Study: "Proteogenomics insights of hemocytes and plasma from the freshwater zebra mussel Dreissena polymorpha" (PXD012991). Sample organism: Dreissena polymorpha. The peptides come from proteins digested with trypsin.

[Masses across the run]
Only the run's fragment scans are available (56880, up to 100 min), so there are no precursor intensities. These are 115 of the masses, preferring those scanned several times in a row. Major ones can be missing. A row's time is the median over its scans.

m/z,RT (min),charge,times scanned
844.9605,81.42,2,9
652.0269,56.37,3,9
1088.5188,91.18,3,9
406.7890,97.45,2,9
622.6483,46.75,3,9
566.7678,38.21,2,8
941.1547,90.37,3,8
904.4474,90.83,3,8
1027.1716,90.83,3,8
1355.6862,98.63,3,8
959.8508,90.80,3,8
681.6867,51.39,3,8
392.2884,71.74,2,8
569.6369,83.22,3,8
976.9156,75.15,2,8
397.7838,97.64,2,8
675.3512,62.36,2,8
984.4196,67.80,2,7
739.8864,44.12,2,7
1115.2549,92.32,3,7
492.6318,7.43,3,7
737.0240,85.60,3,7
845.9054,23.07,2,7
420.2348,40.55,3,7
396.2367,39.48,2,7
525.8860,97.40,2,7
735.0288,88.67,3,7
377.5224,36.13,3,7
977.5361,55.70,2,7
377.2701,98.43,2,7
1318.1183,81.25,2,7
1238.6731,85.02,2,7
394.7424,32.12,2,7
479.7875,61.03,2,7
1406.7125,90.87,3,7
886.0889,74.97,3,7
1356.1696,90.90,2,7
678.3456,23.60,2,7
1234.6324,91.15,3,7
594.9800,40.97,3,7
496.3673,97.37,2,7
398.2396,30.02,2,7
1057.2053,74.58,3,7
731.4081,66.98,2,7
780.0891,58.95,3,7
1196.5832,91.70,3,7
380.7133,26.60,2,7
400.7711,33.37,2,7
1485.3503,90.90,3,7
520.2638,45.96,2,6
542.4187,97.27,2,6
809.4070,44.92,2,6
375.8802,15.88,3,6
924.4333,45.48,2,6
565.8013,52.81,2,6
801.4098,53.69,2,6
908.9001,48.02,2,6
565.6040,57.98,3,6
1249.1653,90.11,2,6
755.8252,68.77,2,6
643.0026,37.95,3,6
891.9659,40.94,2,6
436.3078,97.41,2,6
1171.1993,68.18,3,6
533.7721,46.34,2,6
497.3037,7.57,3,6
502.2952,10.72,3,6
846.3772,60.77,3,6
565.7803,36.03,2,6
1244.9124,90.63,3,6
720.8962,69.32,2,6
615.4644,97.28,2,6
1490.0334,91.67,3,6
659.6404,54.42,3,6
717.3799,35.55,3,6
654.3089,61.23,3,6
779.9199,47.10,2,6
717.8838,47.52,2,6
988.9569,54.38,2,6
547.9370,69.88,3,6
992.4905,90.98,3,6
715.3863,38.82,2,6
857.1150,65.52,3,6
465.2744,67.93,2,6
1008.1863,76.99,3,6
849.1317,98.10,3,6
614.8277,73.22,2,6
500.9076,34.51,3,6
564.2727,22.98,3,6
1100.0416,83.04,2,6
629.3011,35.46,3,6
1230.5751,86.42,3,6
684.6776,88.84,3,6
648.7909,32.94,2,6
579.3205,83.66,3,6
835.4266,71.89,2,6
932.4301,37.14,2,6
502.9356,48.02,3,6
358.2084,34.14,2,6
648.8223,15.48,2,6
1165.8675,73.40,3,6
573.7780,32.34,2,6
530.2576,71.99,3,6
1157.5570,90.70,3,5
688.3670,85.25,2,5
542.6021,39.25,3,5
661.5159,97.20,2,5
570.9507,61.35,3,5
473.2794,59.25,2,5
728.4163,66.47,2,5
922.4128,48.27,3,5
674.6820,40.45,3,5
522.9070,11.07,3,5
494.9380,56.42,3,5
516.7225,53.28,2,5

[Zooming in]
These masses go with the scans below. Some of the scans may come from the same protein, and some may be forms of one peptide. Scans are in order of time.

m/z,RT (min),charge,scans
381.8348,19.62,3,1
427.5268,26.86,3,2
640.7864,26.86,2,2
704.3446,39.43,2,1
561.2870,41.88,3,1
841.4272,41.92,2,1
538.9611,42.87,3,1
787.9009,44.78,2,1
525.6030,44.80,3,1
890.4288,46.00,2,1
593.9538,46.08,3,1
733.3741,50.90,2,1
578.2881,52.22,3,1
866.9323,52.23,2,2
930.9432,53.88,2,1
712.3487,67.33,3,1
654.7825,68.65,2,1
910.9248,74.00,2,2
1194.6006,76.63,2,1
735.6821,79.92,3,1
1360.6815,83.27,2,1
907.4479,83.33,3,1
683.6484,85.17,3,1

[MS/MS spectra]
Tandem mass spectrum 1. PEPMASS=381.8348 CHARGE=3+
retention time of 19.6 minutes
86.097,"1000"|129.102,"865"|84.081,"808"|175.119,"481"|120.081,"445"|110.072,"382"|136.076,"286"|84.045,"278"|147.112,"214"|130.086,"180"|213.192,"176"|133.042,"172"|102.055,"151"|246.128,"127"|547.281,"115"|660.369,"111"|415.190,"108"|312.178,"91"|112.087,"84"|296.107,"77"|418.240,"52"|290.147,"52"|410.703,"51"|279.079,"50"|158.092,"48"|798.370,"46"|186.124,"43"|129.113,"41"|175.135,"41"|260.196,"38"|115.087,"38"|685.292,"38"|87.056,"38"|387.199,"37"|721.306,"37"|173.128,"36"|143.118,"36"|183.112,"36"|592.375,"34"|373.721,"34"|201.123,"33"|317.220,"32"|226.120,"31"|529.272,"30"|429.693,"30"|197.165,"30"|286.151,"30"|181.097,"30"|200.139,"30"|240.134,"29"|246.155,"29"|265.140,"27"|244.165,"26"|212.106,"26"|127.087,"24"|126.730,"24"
Assignment: C(cam)YC(cam)IEKDR - fairly confident, 95%
Source protein: arginine--tRNA ligase (DPMN_108006, A0A9D4QKG4)
Peak identities: 84.05 Imm-E-H2O, 84.08 Imm-K-NH3, 86.10 Imm-L/I, 102.06 Imm-E, 112.09 Imm-R-NH3, 129.11 Imm-R, 133.04 a1, 136.08 Imm-Y, 158.09 y1-NH3, 175.12 y1, 265.14 y4-H2O++, 290.15 y2, 296.11 a2, 410.70 y6++, 418.24 y3, 529.27 y4-H2O, 547.28 y4, 660.37 y5

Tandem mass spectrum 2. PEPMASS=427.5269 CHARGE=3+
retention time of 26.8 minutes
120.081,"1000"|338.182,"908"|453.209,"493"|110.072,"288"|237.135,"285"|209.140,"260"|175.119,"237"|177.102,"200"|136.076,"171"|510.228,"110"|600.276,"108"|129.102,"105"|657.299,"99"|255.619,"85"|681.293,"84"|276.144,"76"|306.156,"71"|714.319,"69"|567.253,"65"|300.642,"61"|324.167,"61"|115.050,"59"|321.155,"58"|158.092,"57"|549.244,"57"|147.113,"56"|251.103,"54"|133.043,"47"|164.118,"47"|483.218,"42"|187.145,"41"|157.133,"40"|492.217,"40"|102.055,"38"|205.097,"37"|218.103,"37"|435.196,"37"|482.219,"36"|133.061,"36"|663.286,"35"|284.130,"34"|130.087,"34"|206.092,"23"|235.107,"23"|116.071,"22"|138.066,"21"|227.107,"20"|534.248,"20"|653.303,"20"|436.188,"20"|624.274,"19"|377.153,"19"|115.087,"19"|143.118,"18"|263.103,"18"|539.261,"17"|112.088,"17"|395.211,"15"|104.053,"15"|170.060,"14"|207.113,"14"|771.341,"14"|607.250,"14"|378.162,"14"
Assignment: HVSEGGGGFDYR - confident, 99%
Source protein: 1,4-alpha-glucan branching enzyme (DPMN_007684, A0A9D4MWM9)
Peak identities: 102.06 Imm-E, 110.07 Imm-H, 112.09 Imm-R-NH3, 115.05 int GG, 120.08 Imm-F, 136.08 Imm-Y, 158.09 y1-NH3, 175.12 y1, 177.10 int GF-CO, 205.10 int GF, 209.14 a2, 218.10 b4-H2O++, 227.11 b4++, 235.11 int FD-CO, 237.14 b2, 255.62 b5++, 263.10 int FD, 284.13 b6++, 300.64 y4++, 306.16 b3-H2O, 321.16 y2-NH3, 324.17 b3, 338.18 y2, 435.20 b4-H2O, 453.21 b4, 492.22 b5-H2O, 510.23 b5, 539.26 a6, 549.24 b6-H2O, 567.25 b6, 600.28 y4, 624.27 b7, 653.30 a8, 657.30 y5, 663.29 b8-H2O, 681.29 b8, 714.32 y6, 771.34 y7

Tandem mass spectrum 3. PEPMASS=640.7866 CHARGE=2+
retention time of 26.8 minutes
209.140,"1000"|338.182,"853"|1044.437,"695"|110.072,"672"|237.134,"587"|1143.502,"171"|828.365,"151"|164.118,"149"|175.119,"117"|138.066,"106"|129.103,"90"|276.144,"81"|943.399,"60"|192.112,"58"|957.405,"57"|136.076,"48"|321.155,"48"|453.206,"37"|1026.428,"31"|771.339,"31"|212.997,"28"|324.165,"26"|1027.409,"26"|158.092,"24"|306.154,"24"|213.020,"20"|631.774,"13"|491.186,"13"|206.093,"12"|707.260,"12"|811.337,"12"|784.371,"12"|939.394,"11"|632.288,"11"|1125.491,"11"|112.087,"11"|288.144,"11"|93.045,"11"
Same neutral mass as scan 2, in a different charge state and at about the same time. Recurring here: that scan's b2, b3, b4, y1, y2 and y7.
Assignment: HVSEGGGGFDYR - confident, 99%
Source protein: 1,4-alpha-glucan branching enzyme (DPMN_007684, A0A9D4MWM9)
Peak identities: 110.07 Imm-H, 112.09 Imm-R-NH3, 136.08 Imm-Y, 158.09 y1-NH3, 175.12 y1, 209.14 a2, 237.13 b2, 306.15 b3-H2O, 321.16 y2-NH3, 324.17 b3, 338.18 y2, 453.21 b4, 631.77 p-H2O++, 771.34 y7, 811.34 y8-NH3, 828.37 b9, 939.39 y9-H2O, 943.40 b10, 957.41 y9, 1026.43 y10-H2O, 1027.41 y10-NH3, 1044.44 y10, 1125.49 y11-H2O, 1143.50 y11

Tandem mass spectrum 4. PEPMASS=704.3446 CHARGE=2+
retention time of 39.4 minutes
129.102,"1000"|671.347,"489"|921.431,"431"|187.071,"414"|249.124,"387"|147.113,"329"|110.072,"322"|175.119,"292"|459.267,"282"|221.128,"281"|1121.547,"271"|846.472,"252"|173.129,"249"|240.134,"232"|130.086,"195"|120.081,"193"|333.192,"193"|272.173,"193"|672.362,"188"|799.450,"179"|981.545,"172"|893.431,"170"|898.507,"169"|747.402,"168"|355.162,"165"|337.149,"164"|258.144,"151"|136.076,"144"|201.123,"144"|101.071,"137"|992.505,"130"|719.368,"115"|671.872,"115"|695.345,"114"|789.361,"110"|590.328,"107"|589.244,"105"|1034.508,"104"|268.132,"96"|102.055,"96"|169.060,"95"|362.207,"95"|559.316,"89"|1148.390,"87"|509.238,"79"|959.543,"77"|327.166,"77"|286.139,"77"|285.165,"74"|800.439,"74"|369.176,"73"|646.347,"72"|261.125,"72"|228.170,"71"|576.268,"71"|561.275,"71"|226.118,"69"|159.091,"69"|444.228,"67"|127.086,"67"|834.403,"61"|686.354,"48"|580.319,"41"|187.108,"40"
Assignment: EGVSLSDEKEWK at M+1 - confident, 99%
Source protein: arginine--tRNA ligase (DPMN_108006, A0A9D4QKG4)
Peak identities: 102.06 a1, 129.10 y1-H2O, 130.09 y1-NH3, 147.11 y1, 159.09 Imm-W, 169.06 b2-H2O, 187.07 b2, 258.14 a3, 268.13 b3-H2O, 286.14 b3, 333.19 y2, 355.16 b4-H2O, 444.23 y3-H2O, 561.28 y9++, 590.33 y4, 719.37 y5, 834.40 y6, 921.43 y7, 1034.51 y8, 1121.55 y9

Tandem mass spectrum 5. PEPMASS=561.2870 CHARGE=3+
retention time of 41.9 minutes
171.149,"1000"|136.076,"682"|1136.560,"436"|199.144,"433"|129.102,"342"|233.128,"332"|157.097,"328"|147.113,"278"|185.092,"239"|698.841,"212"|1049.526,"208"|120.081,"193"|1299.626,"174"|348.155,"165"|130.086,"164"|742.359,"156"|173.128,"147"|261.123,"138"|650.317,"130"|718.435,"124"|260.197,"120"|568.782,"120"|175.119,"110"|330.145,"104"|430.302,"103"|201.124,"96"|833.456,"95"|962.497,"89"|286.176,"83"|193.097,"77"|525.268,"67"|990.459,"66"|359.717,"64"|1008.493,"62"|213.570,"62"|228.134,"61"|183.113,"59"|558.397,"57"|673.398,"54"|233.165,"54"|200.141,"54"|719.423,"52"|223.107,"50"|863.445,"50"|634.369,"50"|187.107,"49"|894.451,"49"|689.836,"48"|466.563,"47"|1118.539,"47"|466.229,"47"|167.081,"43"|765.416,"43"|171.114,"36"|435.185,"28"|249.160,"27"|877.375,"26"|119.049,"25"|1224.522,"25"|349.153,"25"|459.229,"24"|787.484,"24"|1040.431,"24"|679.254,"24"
Assignment: VVSPYSSEDC(cam)KGLLK - confident, 99%
Source protein: Pyruvate dehydrogenase E1 component subunit beta (DPMN_000470, A0A9D4MHE8)
Peak identities: 129.10 y1-H2O, 130.09 y1-NH3, 136.08 Imm-Y, 147.11 y1, 157.10 int SP-CO, 167.08 int SP-H2O, 171.11 int GL, 171.15 a2, 185.09 int SP, 187.11 int VS, 199.14 b2, 233.13 int PY-CO, 260.20 y2, 261.12 int PY, 286.18 b3, 330.15 int SPY-H2O, 348.16 int SPY, 359.72 y6++, 430.30 y4, 435.19 int SPYS, 466.23 y12+++, 466.56 y12+++ iso1, 525.27 y9++, 558.40 y5, 568.78 y10++, 650.32 y11++, 679.25 int PYSSED, 689.84 y12-H2O++, 698.84 y12++, 718.44 y6, 742.36 y13++, 833.46 y7, 962.50 y8, 1049.53 y9, 1136.56 y10, 1299.63 y11

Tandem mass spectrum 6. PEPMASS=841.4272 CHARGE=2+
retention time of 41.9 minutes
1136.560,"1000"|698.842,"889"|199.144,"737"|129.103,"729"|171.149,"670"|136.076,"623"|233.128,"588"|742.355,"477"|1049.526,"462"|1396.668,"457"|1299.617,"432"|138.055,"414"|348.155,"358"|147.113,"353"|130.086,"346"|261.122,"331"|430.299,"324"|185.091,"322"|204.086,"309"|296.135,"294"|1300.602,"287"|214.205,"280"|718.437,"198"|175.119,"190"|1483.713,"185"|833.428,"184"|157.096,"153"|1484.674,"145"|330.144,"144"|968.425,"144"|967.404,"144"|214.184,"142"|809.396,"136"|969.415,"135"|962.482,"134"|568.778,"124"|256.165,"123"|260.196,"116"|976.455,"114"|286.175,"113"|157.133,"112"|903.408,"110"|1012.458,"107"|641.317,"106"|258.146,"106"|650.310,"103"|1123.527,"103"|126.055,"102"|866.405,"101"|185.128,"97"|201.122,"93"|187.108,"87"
Same neutral mass as scan 5, at another charge and at about the same time. Recurring here: scan 5's y8, y9, y10, y10++, y11, y11++, y12++ and y13++.
Assignment: VVSPYSSEDC(cam)KGLLK - confident, 99%
Source protein: Pyruvate dehydrogenase E1 component subunit beta (DPMN_000470, A0A9D4MHE8)
Peak identities: 129.10 y1-H2O, 130.09 y1-NH3, 136.08 Imm-Y, 147.11 y1, 157.10 int SP-CO, 171.15 a2, 185.09 int SP, 187.11 int VS, 199.14 b2, 233.13 int PY-CO, 260.20 y2, 261.12 int PY, 286.18 b3, 330.14 int SPY-H2O, 348.16 int SPY, 430.30 y4, 568.78 y10++, 641.32 y11-H2O++, 650.31 y11++, 698.84 y12++, 718.44 y6, 742.36 y13++, 962.48 y8, 1049.53 y9, 1136.56 y10, 1299.62 y11, 1396.67 y12, 1483.71 y13

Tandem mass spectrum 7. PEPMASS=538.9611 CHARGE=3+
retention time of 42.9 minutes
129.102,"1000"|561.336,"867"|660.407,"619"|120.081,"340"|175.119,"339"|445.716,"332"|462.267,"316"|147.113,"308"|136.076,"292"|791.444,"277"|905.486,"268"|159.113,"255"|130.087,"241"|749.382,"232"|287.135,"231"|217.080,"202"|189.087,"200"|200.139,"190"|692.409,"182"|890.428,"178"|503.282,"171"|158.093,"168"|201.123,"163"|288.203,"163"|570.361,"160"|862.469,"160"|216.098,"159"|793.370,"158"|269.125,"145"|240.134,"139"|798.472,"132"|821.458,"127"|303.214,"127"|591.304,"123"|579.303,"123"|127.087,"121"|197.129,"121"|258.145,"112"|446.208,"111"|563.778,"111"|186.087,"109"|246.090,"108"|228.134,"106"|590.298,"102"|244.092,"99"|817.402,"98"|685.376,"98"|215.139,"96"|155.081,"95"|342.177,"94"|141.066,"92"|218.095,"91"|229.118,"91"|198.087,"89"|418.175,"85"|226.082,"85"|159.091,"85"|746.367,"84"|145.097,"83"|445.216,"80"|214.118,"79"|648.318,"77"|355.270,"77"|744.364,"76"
Assignment: KLLSQIDANEGGLEK - fairly confident, 90%
Source protein: 1,4-alpha-glucan branching enzyme (DPMN_007684, A0A9D4MWM9)
Peak identities: 129.10 y1-H2O, 130.09 y1-NH3, 147.11 y1, 258.15 y2-H2O, 355.27 b3, 503.28 y5, 570.36 b5, 746.37 y7, 798.47 b7, 817.40 y8

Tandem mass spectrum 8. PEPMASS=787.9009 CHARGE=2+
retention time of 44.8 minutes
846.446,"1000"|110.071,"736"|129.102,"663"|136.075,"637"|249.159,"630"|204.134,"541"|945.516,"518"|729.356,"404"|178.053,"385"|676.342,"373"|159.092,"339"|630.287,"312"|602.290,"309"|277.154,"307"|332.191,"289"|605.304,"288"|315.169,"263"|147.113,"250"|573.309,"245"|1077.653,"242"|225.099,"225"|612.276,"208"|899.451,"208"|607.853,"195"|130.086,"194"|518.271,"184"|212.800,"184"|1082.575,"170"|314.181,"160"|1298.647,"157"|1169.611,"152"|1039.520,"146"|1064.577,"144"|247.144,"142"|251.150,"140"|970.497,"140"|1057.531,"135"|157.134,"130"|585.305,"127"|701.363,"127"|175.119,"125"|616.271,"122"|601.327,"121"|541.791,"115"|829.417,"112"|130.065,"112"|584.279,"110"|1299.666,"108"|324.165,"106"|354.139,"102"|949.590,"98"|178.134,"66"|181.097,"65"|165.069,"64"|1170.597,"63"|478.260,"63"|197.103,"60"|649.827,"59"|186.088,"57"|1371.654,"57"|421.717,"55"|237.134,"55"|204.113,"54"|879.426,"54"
Assignment: IYESHVGIASWQGK - confident, 99%
Source protein: 1,4-alpha-glucan branching enzyme (DPMN_007684, A0A9D4MWM9)
Peak identities: 110.07 Imm-H, 129.10 y1-H2O, 130.09 y1-NH3, 136.08 Imm-Y, 147.11 y1, 159.09 Imm-W, 186.09 int QG, 197.10 int SH-CO, 204.13 y2, 225.10 int SH, 237.13 int HV, 249.16 a2, 277.15 b2, 314.18 y3-H2O, 315.17 y3-NH3, 324.17 int SHV, 332.19 y3, 354.14 int ESH, 518.27 y4, 541.79 y10++, 585.31 y11++, 602.29 a5, 605.30 y5, 612.28 b5-H2O, 630.29 b5, 649.83 y12++, 676.34 y6, 701.36 a6, 729.36 b6, 829.42 y8-NH3, 846.45 y8, 945.52 y9, 970.50 b9, 1039.52 b10-H2O, 1057.53 b10, 1082.58 y10, 1169.61 y11, 1298.65 y12

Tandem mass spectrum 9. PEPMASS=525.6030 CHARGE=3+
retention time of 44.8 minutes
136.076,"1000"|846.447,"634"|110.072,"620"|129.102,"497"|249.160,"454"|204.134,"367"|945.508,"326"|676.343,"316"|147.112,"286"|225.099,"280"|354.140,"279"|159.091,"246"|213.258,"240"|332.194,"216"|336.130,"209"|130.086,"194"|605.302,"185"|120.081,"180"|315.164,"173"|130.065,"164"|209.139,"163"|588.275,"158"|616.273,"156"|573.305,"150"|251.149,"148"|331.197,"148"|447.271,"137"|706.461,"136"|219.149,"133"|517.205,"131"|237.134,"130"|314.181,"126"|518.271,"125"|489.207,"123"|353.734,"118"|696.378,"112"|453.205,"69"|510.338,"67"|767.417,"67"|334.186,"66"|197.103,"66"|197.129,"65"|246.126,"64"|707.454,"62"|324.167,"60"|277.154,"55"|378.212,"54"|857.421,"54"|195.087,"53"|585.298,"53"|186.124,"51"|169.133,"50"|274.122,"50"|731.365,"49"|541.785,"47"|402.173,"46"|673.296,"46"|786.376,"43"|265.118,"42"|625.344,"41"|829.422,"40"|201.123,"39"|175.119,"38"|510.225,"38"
The same neutral mass as scan 8, in a different charge state and at about the same time. Recurring here: scan 8's y3, y4, y5, y6, y8, y9, y10++ and y11++.
Assignment: IYESHVGIASWQGK - confident, 99%
Source protein: 1,4-alpha-glucan branching enzyme (DPMN_007684, A0A9D4MWM9)
Peak identities: 110.07 Imm-H, 129.10 y1-H2O, 130.09 y1-NH3, 136.08 Imm-Y, 147.11 y1, 159.09 Imm-W, 186.12 y2-H2O, 197.10 int SH-CO, 204.13 y2, 209.14 int HV-CO, 225.10 int SH, 237.13 int HV, 249.16 a2, 277.15 b2, 314.18 y3-H2O, 315.16 y3-NH3, 324.17 int SHV, 332.19 y3, 336.13 int ESH-H2O, 354.14 int ESH, 402.17 int SWQ, 453.21 int ESHV, 517.21 int YESH, 518.27 y4, 541.79 y10++, 585.30 y11++, 588.28 y5-NH3, 605.30 y5, 676.34 y6, 731.37 y13++, 786.38 b7, 829.42 y8-NH3, 846.45 y8, 945.51 y9
Probable co-eluting peptide: VFIHGAAATPVHLIK [z=3] - 510.34 y4, 625.34 b6, 696.38 b7, 706.46 y6, 767.42 b8

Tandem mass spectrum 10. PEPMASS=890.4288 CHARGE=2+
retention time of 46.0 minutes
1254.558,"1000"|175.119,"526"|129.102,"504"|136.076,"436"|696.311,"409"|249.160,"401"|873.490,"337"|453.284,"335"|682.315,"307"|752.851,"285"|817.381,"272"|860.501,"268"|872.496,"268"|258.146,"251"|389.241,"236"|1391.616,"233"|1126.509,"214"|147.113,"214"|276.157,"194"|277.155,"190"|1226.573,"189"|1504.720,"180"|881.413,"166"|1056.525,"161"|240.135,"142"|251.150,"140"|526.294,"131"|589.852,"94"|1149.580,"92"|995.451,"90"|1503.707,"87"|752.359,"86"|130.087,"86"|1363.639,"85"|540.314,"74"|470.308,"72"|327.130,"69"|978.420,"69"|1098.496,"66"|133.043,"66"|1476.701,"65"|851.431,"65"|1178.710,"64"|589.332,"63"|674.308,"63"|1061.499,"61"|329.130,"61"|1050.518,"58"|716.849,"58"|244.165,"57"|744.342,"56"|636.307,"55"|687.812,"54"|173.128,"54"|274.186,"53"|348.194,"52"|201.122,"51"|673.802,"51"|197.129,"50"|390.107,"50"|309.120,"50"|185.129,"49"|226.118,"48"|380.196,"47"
Assignment: YLANFDRDMQHLEK - confident, 99%
Source protein: 1,4-alpha-glucan branching enzyme (DPMN_007684, A0A9D4MWM9)
Peak identities: 129.10 y1-H2O, 130.09 y1-NH3, 136.08 Imm-Y, 147.11 y1, 185.13 int LA, 249.16 a2, 251.15 int HL, 258.15 y2-H2O, 276.16 y2, 277.16 b2, 348.19 b3, 380.20 int HLE, 389.24 y3, 526.29 y4, 687.81 b11-NH3++, 696.31 b11++, 716.85 y11++, 744.34 b12-NH3++, 752.36 y12++, 752.85 b12++, 817.38 b13++, 881.41 p-H2O++, 978.42 b8-NH3, 995.45 b8, 1056.53 y8, 1126.51 b9, 1254.56 b10, 1391.62 b11, 1476.70 a12, 1503.71 y12, 1504.72 b12

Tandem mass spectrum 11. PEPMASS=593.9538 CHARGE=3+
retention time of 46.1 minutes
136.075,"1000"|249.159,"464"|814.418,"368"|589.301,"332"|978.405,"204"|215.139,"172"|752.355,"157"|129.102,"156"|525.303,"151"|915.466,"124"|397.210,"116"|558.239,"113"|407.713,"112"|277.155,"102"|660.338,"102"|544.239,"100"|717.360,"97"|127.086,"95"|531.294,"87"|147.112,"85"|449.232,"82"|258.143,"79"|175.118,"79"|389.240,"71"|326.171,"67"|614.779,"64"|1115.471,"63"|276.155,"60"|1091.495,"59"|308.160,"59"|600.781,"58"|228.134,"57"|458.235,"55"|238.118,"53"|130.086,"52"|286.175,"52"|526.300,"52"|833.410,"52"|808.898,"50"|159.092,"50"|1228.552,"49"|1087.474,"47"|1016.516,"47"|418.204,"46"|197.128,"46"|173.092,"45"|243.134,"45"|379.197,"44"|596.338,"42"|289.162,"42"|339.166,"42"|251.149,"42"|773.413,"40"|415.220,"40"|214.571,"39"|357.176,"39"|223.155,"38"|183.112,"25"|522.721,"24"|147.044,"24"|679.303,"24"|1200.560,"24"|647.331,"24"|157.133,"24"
Same neutral mass as scan 10, in a different charge state and at about the same time. Shared peaks include scan 10's b2, y1, y2, y3, y4 and y12++.
Assignment: YLANFDRDMQHLEK - fairly confident, 90%
Source protein: 1,4-alpha-glucan branching enzyme (DPMN_007684, A0A9D4MWM9)
Peak identities: 129.10 y1-H2O, 130.09 y1-NH3, 136.08 Imm-Y, 147.11 y1, 249.16 a2, 258.14 y2-H2O, 276.16 y2, 277.16 b2, 389.24 y3, 526.30 y4, 752.36 y12++, 808.90 y13++

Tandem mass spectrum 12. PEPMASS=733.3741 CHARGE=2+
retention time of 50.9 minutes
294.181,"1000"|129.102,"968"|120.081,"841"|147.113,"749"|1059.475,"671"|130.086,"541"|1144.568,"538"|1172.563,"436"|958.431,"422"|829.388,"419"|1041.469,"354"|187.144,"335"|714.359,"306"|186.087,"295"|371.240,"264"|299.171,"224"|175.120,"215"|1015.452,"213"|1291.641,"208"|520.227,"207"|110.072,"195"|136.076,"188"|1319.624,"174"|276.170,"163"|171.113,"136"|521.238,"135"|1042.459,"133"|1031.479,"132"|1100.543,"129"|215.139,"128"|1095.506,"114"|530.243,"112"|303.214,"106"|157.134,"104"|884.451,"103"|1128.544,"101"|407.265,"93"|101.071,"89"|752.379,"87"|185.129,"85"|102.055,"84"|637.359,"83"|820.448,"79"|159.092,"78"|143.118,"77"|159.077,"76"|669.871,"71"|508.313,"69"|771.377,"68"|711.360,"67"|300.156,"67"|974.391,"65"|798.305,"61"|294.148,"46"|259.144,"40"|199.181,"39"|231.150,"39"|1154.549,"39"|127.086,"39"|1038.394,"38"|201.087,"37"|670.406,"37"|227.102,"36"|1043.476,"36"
Assignment: TIRPMDDETIFK - confident, 99%
Source protein: Pyruvate dehydrogenase E1 component subunit beta (DPMN_000470, A0A9D4MHE8)
Peak identities: 102.06 Imm-E, 120.08 Imm-F, 129.10 y1-H2O, 130.09 y1-NH3, 147.11 y1, 187.14 a2, 215.14 b2, 276.17 y2-H2O, 294.18 y2, 371.24 b3, 407.27 y3, 508.31 y4, 521.24 b9-H2O++, 530.24 b9++, 637.36 y5, 714.36 b6, 752.38 y6, 829.39 b7, 958.43 b8, 1031.48 a9, 1041.47 b9-H2O, 1042.46 b9-NH3, 1059.48 b9, 1095.51 y9, 1144.57 a10, 1154.55 b10-H2O, 1172.56 b10, 1291.64 a11, 1319.62 b11

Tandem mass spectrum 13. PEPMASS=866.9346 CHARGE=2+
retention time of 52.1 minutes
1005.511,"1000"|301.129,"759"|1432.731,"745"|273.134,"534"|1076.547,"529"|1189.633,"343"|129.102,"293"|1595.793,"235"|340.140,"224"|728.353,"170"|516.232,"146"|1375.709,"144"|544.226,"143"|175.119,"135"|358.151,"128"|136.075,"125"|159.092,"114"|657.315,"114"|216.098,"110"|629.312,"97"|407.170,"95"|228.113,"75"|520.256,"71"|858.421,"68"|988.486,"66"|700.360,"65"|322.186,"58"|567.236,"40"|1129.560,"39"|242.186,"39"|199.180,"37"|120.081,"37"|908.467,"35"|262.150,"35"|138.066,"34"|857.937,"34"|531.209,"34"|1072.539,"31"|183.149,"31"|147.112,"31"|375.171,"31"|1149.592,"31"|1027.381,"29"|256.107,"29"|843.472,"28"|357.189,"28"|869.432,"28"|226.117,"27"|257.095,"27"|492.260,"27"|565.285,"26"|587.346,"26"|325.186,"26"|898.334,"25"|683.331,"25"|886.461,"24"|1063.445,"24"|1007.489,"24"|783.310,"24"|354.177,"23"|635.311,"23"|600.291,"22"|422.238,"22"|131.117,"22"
Assignment: HYGWLAPGAQQYVSR - confident, 99%
Source protein: 1,4-alpha-glucan branching enzyme (DPMN_007684, A0A9D4MWM9)
Peak identities: 136.08 Imm-Y, 159.09 Imm-W, 175.12 y1, 226.12 int APG, 262.15 y2, 273.13 a2, 301.13 b2, 340.14 b3-H2O, 354.18 int PGAQ, 357.19 int GWL, 358.15 b3, 407.17 int YGW, 516.23 a4, 520.26 int YGWL, 544.23 b4, 635.31 y5-NH3, 657.32 b5, 700.36 a6, 728.35 b6, 858.42 p-NH3++, 988.49 y9-NH3, 1005.51 y9, 1076.55 y10, 1189.63 y11, 1375.71 y12, 1432.73 y13, 1595.79 y14

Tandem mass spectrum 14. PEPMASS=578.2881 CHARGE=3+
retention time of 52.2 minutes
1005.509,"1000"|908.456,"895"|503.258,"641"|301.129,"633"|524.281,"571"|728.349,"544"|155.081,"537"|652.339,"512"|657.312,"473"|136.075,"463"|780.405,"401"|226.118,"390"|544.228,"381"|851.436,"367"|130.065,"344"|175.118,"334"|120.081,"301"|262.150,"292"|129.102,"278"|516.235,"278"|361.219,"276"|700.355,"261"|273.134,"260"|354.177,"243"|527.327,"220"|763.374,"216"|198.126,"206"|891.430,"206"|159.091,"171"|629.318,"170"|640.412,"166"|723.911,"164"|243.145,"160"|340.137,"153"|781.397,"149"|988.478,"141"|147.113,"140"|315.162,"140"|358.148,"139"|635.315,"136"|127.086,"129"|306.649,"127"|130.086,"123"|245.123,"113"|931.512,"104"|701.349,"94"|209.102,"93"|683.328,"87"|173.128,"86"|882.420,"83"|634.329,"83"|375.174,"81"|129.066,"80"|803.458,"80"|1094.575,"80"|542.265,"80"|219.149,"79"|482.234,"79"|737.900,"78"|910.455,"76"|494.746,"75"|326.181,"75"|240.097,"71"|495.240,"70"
The same neutral mass as scan 13, in a different charge state and at about the same time. The peaks in common include that scan's b2, b3, b4, b5, b6, y1, y2 and y9.
Assignment: HYGWLAPGAQQYVSR - confident, 99%
Source protein: 1,4-alpha-glucan branching enzyme (DPMN_007684, A0A9D4MWM9)
Peak identities: 127.09 int PG-CO, 129.07 int GA, 136.08 Imm-Y, 155.08 int PG, 159.09 Imm-W, 175.12 y1, 226.12 int APG, 245.12 y2-NH3, 262.15 y2, 273.13 a2, 301.13 b2, 340.14 b3-H2O, 354.18 int PGAQ, 358.15 b3, 361.22 y3, 482.23 int PGAQQ, 494.75 y9-NH3++, 503.26 y9++, 516.24 a4, 524.28 y4, 544.23 b4, 629.32 a5, 634.33 y5-H2O, 635.32 y5-NH3, 652.34 y5, 657.31 b5, 700.36 a6, 728.35 b6, 763.37 y6-NH3, 780.41 y6, 851.44 y7, 882.42 b8, 891.43 y8-NH3, 908.46 y8, 988.48 y9-NH3, 1005.51 y9
Probable co-eluting peptide: RISGLIYEETRGVLK [z=3] - 147.11 y1, 527.33 b5, 640.41 b6, 931.51 y8, 1094.58 y9

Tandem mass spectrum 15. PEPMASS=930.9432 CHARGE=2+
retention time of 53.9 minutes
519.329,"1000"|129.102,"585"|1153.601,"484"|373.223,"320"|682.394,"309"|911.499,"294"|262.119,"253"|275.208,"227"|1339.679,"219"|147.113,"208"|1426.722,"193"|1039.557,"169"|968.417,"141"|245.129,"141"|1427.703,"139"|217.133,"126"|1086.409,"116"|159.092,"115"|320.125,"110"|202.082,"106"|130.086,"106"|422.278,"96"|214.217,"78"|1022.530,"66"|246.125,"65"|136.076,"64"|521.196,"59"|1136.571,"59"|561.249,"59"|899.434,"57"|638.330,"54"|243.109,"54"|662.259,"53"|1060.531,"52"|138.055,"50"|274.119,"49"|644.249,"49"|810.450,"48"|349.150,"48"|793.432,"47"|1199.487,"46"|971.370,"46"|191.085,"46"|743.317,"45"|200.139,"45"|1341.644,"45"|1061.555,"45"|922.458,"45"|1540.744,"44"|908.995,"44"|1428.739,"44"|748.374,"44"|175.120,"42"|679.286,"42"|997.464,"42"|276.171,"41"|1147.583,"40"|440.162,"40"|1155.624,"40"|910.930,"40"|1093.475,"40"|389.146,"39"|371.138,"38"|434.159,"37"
Assignment: GDFNSWNQTQYPFKK at M+1 - confident, 99%
Source protein: 1,4-alpha-glucan branching enzyme (DPMN_007684, A0A9D4MWM9)
Peak identities: 129.10 y1-H2O, 130.09 y1-NH3, 136.08 Imm-Y, 147.11 y1, 159.09 Imm-W, 202.08 int NS, 217.13 int PF-CO, 243.11 int NQ, 245.13 int PF, 246.13 int SW-CO, 262.12 int FN, 274.12 int SW, 275.21 y2, 276.17 int FK, 320.13 b3, 349.15 int FNS, 373.22 int PFK, 422.28 y3, 519.33 y4, 521.20 b5, 682.39 y5, 793.43 y6-NH3, 810.45 y6, 911.50 y7, 1022.53 y8-NH3, 1039.56 y8, 1136.57 y9-NH3, 1153.60 y9, 1339.68 y10, 1426.72 y11, 1540.74 y12

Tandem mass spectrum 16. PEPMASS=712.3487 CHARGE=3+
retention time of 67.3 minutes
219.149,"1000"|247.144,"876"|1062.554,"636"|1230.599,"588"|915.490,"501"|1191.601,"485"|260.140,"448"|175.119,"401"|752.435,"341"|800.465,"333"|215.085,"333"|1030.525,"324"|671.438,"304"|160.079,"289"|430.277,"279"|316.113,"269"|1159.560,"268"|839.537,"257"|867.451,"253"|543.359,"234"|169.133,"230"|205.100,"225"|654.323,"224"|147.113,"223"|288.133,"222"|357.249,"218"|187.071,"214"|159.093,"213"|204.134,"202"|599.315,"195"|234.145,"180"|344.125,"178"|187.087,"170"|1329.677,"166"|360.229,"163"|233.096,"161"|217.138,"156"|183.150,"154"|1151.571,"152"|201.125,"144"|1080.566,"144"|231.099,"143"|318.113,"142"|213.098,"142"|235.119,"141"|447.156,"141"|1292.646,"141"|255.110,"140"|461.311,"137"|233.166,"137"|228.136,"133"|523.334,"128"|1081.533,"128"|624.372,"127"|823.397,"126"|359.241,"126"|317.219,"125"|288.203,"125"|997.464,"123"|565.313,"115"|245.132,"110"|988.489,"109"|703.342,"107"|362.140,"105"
Assignment: VFLMGEEVAEYDGAYKVSK - confident, 99%
Source protein: Pyruvate dehydrogenase E1 component subunit beta (DPMN_000470, A0A9D4MHE8)
Peak identities: 147.11 y1, 219.15 a2, 234.15 y2, 247.14 b2, 316.11 int GEE, 318.11 int MGE, 360.23 b3, 447.16 int MGEE, 461.31 y4, 624.37 y5, 752.44 y7, 867.45 y8, 1030.53 y9, 1159.56 y10, 1230.60 y11, 1329.68 y12

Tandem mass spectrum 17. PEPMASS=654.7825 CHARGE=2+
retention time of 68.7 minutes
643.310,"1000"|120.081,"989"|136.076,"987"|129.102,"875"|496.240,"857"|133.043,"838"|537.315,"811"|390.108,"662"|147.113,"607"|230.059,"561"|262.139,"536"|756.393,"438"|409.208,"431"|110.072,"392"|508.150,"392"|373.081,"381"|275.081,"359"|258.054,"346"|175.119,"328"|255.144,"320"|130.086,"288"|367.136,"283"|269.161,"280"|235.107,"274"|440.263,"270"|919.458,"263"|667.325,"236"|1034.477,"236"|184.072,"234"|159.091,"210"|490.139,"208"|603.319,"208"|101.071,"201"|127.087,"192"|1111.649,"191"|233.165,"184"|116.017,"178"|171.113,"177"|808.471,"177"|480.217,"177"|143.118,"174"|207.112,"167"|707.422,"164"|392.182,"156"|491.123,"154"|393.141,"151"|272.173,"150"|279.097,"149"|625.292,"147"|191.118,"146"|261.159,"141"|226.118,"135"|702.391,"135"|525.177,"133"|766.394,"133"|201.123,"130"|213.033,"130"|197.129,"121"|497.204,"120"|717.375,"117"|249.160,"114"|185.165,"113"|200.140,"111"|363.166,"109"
Assignment: C(cam)NDYIFSFDK - confident, 99%
Source protein: arginine--tRNA ligase (DPMN_108006, A0A9D4QKG4)
Peak identities: 120.08 Imm-F, 129.10 y1-H2O, 130.09 y1-NH3, 133.04 a1, 136.08 Imm-Y, 147.11 y1, 207.11 int FS-CO, 233.17 int IF-CO, 235.11 int FS, 258.05 b2-NH3, 261.16 int IF, 262.14 y2, 275.08 b2, 279.10 int DY, 373.08 b3-NH3, 390.11 b3, 392.18 y3-NH3, 393.14 int NDY, 409.21 y3, 496.24 y4, 497.20 int FSFD, 625.29 y5-H2O, 643.31 y5, 756.39 y6, 919.46 y7, 1034.48 y8

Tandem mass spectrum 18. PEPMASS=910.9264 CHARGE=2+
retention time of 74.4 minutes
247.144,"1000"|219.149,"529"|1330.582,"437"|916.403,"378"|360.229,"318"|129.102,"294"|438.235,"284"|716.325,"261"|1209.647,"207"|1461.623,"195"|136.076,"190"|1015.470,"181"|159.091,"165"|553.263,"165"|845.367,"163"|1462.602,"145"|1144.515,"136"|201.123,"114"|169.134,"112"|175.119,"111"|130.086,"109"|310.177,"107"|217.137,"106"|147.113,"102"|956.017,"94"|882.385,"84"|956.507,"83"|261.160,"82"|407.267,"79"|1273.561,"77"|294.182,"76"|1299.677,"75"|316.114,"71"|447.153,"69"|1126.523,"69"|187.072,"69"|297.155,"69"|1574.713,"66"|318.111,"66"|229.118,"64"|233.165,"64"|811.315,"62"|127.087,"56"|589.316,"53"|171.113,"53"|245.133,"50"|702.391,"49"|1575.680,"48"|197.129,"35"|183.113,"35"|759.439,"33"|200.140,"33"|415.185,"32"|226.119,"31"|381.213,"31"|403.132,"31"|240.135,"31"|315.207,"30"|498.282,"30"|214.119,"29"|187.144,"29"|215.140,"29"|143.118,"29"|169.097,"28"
Compared with scan 16, the neutral mass is about 314.19 Da lighter. Shared peaks include that scan's b2, b3 and y1. Moved by the same mass: scan 16's y5 to 310.18 (y2 here), y8 to 553.26 (y5 here), y9 to 716.33 (y6 here), y10 to 845.37 (y7 here), y11 to 916.40 (y8 here).
Assignment: VFLMGEEVAEYDGAYK - confident, 99%
Source protein: Pyruvate dehydrogenase E1 component subunit beta (DPMN_000470, A0A9D4MHE8)
Peak identities: 129.10 y1-H2O, 130.09 y1-NH3, 136.08 Imm-Y, 143.12 int VA-CO, 147.11 y1, 171.11 int VA, 187.07 int GE, 201.12 int EV-CO, 217.14 int LM-CO, 219.15 a2, 229.12 int EV, 233.17 int FL-CO, 245.13 int LM, 247.14 b2, 261.16 int FL, 310.18 y2, 316.11 int GEE, 318.11 int MGE, 360.23 b3, 381.21 y3, 415.19 int GEEV, 438.24 y4, 447.15 int MGEE, 553.26 y5, 716.33 y6, 845.37 y7, 916.40 y8, 1015.47 y9, 1144.52 y10, 1273.56 y11, 1330.58 y12, 1461.62 y13, 1574.71 y14

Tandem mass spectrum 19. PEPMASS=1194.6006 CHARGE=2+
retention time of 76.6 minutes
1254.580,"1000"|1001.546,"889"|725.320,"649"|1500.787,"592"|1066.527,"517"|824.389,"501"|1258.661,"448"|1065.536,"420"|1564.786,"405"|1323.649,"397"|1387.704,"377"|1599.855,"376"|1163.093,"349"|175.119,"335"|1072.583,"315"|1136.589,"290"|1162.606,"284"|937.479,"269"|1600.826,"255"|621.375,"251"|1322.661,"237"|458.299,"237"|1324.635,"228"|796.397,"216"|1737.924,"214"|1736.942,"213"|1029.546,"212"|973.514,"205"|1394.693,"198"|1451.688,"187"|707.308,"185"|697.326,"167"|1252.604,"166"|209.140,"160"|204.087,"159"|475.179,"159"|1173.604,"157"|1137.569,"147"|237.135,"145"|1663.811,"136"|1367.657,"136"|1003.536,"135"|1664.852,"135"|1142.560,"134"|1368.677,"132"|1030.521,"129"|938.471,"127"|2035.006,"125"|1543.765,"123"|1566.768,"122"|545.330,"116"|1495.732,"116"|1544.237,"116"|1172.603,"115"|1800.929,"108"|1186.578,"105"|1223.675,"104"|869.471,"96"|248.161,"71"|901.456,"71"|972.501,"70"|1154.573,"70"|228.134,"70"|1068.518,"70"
Assignment: TSDNGIHVLEWAPM(ox)AEGIYLR - fairly confident, 90%
Source protein: 1,4-alpha-glucan branching enzyme (DPMN_007684, A0A9D4MWM9)
Peak identities: 175.12 y1, 475.18 b5, 621.38 y5, 697.33 a7, 707.31 b7-H2O, 725.32 b7, 796.40 a8, 824.39 b8, 937.48 b9, 1001.55 y9-CH4SO, 1065.54 y9, 1066.53 b10, 1072.58 y10-CH4SO, 1136.59 y10, 1252.60 b11, 1258.66 y11-CH4SO, 1322.66 y11, 1323.65 b12, 1387.70 y12-CH4SO, 1451.69 y12, 1500.79 y13-CH4SO, 1564.79 y13, 1599.86 y14-CH4SO, 1800.93 y15

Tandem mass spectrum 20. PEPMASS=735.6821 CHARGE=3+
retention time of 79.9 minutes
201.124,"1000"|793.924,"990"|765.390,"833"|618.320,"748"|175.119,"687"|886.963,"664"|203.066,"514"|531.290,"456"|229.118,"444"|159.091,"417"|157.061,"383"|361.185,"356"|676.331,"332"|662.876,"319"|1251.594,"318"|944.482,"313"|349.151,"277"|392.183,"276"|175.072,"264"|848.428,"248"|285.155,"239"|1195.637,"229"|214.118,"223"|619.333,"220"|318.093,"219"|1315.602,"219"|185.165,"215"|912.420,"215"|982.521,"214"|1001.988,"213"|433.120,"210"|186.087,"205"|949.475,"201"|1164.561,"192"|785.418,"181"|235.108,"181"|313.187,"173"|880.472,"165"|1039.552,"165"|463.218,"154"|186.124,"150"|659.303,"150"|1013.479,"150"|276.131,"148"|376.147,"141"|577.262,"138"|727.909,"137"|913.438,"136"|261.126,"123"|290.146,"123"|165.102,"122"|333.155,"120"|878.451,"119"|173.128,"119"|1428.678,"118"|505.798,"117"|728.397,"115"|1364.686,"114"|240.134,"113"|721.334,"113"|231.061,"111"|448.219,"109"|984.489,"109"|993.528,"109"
Assignment: SDDDWDFSNIIHTLTNRR - fairly confident, 90%
Source protein: 1,4-alpha-glucan branching enzyme (DPMN_007684, A0A9D4MWM9)
Peak identities: 159.09 Imm-W, 175.07 a2, 175.12 y1, 203.07 b2, 318.09 b3, 349.15 int FSN, 433.12 b4, 505.80 y8++, 662.88 y11++, 785.42 y13-NH3++, 793.92 y13++, 878.45 y14-NH3++, 880.47 y7-NH3, 886.96 y14++, 944.48 y15++, 1001.99 y16++
Probable co-eluting peptide: DLYANVVLSGGTTM(ox)FSGIADR [z=3] - 229.12 b2, 290.15 y2, 361.19 y3, 392.18 b3, 463.22 b4, 531.29 y5, 577.26 b5, 618.32 y6, 676.33 b6, 765.39 y7, 912.42 y8, 1013.48 y9, 1315.60 y13, 1428.68 y14

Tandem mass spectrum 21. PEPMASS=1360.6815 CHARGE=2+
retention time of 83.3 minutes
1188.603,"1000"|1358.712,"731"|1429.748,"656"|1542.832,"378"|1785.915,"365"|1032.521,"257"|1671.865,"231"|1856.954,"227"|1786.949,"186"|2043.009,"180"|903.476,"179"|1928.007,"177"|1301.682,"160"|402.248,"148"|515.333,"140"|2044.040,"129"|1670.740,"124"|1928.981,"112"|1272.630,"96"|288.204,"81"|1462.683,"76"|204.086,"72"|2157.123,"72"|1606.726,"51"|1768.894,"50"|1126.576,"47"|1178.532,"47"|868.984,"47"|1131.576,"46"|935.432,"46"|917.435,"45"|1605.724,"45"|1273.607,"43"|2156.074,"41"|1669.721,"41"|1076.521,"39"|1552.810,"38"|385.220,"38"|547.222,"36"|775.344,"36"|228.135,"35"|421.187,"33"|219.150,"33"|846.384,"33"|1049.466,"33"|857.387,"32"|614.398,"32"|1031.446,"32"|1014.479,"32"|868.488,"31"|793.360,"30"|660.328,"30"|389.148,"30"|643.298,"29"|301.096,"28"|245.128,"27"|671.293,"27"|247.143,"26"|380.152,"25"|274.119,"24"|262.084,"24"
Assignment: FVGTC(cam)LDAANELAGIGVEC(cam)EVINLR - fairly confident, 90%
Source protein: Pyruvate dehydrogenase E1 component subunit beta (DPMN_000470, A0A9D4MHE8)
Peak identities: 219.15 a2, 228.14 int IN, 247.14 b2, 262.08 int TC(cam), 288.20 y2, 385.22 y3-NH3, 389.15 int C(cam)LD, 402.25 y3, 515.33 y4, 614.40 y5, 660.33 b6-H2O, 775.34 b7-H2O, 793.36 b7, 846.38 b8-H2O, 903.48 y7, 917.44 b9-H2O, 935.43 b9, 1031.45 b10-H2O, 1032.52 y8, 1049.47 b10, 1131.58 y9, 1178.53 b11, 1188.60 y10, 1273.61 b12-H2O, 1301.68 y11, 1358.71 y12, 1429.75 y13, 1542.83 y14, 1671.87 y15, 1768.89 y16-NH3, 1785.92 y16, 1856.95 y17, 1928.01 y18, 2043.01 y19, 2156.07 y20

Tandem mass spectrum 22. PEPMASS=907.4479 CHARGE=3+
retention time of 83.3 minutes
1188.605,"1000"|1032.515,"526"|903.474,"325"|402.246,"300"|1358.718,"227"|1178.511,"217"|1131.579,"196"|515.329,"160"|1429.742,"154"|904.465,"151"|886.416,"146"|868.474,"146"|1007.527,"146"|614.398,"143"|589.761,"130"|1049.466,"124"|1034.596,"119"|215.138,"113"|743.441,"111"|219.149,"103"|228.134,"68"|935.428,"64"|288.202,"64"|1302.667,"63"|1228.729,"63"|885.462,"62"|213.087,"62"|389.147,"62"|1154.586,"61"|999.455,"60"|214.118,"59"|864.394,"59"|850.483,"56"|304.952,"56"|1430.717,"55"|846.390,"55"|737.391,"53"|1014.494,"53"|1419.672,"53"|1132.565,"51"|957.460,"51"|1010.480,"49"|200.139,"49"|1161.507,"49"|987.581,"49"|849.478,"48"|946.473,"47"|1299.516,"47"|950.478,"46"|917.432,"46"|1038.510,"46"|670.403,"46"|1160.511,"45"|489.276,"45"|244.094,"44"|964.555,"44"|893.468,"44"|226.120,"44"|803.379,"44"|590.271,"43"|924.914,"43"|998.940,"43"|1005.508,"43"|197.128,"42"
Same neutral mass as scan 21, in a different charge state and at about the same time. Recurring here: that scan's y4, y5, y7, y8, y9, y10, y12 and y13.
Assignment: FVGTC(cam)LDAANELAGIGVEC(cam)EVINLR - confident, 99%
Source protein: Pyruvate dehydrogenase E1 component subunit beta (DPMN_000470, A0A9D4MHE8)
Peak identities: 200.14 int IN-CO, 219.15 a2, 228.13 int IN, 244.09 int NE, 288.20 y2, 389.15 int C(cam)LD, 402.25 y3, 515.33 y4, 614.40 y5, 743.44 y6, 846.39 b8-H2O, 864.39 b8, 885.46 y7-H2O, 893.47 y16++, 903.47 y7, 917.43 b9-H2O, 935.43 b9, 1014.49 y8-H2O, 1032.52 y8, 1049.47 b10, 1131.58 y9, 1160.51 b11-H2O, 1161.51 b11-NH3, 1178.51 b11, 1188.61 y10, 1358.72 y12, 1419.67 b14, 1429.74 y13

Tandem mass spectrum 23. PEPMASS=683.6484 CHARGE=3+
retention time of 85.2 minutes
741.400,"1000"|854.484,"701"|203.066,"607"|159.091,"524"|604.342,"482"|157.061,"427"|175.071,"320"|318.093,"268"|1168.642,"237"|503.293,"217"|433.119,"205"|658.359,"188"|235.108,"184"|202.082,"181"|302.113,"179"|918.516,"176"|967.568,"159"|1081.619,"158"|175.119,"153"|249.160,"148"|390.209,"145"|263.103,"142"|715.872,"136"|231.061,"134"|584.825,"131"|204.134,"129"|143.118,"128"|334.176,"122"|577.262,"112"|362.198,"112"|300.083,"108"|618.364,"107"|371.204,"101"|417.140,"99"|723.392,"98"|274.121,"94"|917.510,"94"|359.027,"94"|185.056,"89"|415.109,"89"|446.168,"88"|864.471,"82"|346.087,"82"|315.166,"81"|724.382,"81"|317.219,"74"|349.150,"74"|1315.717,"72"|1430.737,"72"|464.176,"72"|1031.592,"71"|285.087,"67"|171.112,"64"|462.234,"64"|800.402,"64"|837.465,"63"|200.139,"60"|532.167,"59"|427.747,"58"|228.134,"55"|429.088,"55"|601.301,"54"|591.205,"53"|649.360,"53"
Compared with scan 20, this peptide measures about 156.10 Da lighter. The peaks in common include that scan's b2, b3, b4 and y1. Shifted by that mass, divided by the ion's charge: scan 20's y8++ to 427.75 (y7++ here), y11++ to 584.83 (y10++ here), y13++ to 715.87 (y12++ here).
Assignment: SDDDWDFSNIIHTLTNR - confident, 99%
Source protein: 1,4-alpha-glucan branching enzyme (DPMN_007684, A0A9D4MWM9)
Peak identities: 159.09 Imm-W, 175.07 a2, 175.12 y1, 185.06 b2-H2O, 200.14 int NI-CO, 202.08 int SN, 203.07 b2, 228.13 int NI, 231.06 int DD, 235.11 int FS, 263.10 int DF, 300.08 b3-H2O, 302.11 int DW, 315.17 int SNI, 318.09 b3, 346.09 int DDD, 349.15 int FSN, 362.20 y6-H2O++, 371.20 y6++, 390.21 y3, 415.11 b4-H2O, 417.14 int DDW, 427.75 y7++, 433.12 b4, 462.23 int FSNI, 464.18 int DFSN, 503.29 y4, 532.17 int DDDW, 584.83 y10++, 604.34 y5, 649.36 y11-H2O++, 658.36 y11++, 715.87 y12++, 723.39 y6-H2O, 741.40 y6, 800.40 y13-NH3++, 837.47 y7-NH3, 854.48 y7, 967.57 y8, 1081.62 y9, 1168.64 y10, 1315.72 y11, 1430.74 y12

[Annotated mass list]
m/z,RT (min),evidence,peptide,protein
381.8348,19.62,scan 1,C(cam)YC(cam)IEKDR,arginine--tRNA ligase (A0A9D4QKG4)
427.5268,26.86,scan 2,HVSEGGGGFDYR,"1,4-alpha-glucan branching enzyme (A0A9D4MWM9)"
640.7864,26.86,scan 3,HVSEGGGGFDYR,"1,4-alpha-glucan branching enzyme (A0A9D4MWM9)"
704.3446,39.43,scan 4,EGVSLSDEKEWK at M+1,arginine--tRNA ligase (A0A9D4QKG4)
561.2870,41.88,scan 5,VVSPYSSEDC(cam)KGLLK,Pyruvate dehydrogenase E1 component subunit beta (A0A9D4MHE8)
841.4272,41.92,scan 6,VVSPYSSEDC(cam)KGLLK,Pyruvate dehydrogenase E1 component subunit beta (A0A9D4MHE8)
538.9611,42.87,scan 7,KLLSQIDANEGGLEK,"1,4-alpha-glucan branching enzyme (A0A9D4MWM9)"
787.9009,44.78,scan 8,IYESHVGIASWQGK,"1,4-alpha-glucan branching enzyme (A0A9D4MWM9)"
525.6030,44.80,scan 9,IYESHVGIASWQGK,"1,4-alpha-glucan branching enzyme (A0A9D4MWM9)"
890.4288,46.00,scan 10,YLANFDRDMQHLEK,"1,4-alpha-glucan branching enzyme (A0A9D4MWM9)"
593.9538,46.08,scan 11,YLANFDRDMQHLEK,"1,4-alpha-glucan branching enzyme (A0A9D4MWM9)"
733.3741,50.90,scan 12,TIRPMDDETIFK,Pyruvate dehydrogenase E1 component subunit beta (A0A9D4MHE8)
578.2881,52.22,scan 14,HYGWLAPGAQQYVSR,"1,4-alpha-glucan branching enzyme (A0A9D4MWM9)"
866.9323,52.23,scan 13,HYGWLAPGAQQYVSR,"1,4-alpha-glucan branching enzyme (A0A9D4MWM9)"
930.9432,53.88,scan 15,GDFNSWNQTQYPFKK at M+1,"1,4-alpha-glucan branching enzyme (A0A9D4MWM9)"
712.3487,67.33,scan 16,VFLMGEEVAEYDGAYKVSK,Pyruvate dehydrogenase E1 component subunit beta (A0A9D4MHE8)
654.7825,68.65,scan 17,C(cam)NDYIFSFDK,arginine--tRNA ligase (A0A9D4QKG4)
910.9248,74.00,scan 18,VFLMGEEVAEYDGAYK,Pyruvate dehydrogenase E1 component subunit beta (A0A9D4MHE8)
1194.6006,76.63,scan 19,TSDNGIHVLEWAPM(ox)AEGIYLR,"1,4-alpha-glucan branching enzyme (A0A9D4MWM9)"
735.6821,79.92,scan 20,SDDDWDFSNIIHTLTNRR,"1,4-alpha-glucan branching enzyme (A0A9D4MWM9)"
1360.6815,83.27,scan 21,FVGTC(cam)LDAANELAGIGVEC(cam)EVINLR,Pyruvate dehydrogenase E1 component subunit beta (A0A9D4MHE8)
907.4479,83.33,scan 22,FVGTC(cam)LDAANELAGIGVEC(cam)EVINLR,Pyruvate dehydrogenase E1 component subunit beta (A0A9D4MHE8)
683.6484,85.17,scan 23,SDDDWDFSNIIHTLTNR,"1,4-alpha-glucan branching enzyme (A0A9D4MWM9)"

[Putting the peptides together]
- Scans 1, 4 and 17: 3 peptides of arginine--tRNA ligase (DPMN_108006, A0A9D4QKG4). These scans cover residues 572-581, 621-632 and 674-681 of its 719 residues.
- Scans 2, 3, 7, 8, 9, 10, 11, 13, 14, 15, 19, 20 and 23: 9 peptides of 1,4-alpha-glucan branching enzyme (DPMN_007684, A0A9D4MWM9). These scans cover residues 36-50, 63-98, 181-194, 406-417, 434-451 and 562-590 of its 688 residues.
- Scans 5, 6, 12, 16, 18, 21 and 22: 5 peptides of Pyruvate dehydrogenase E1 component subunit beta (DPMN_000470, A0A9D4MHE8). These scans cover residues 53-71, 174-188 and 245-281 of its 360 residues.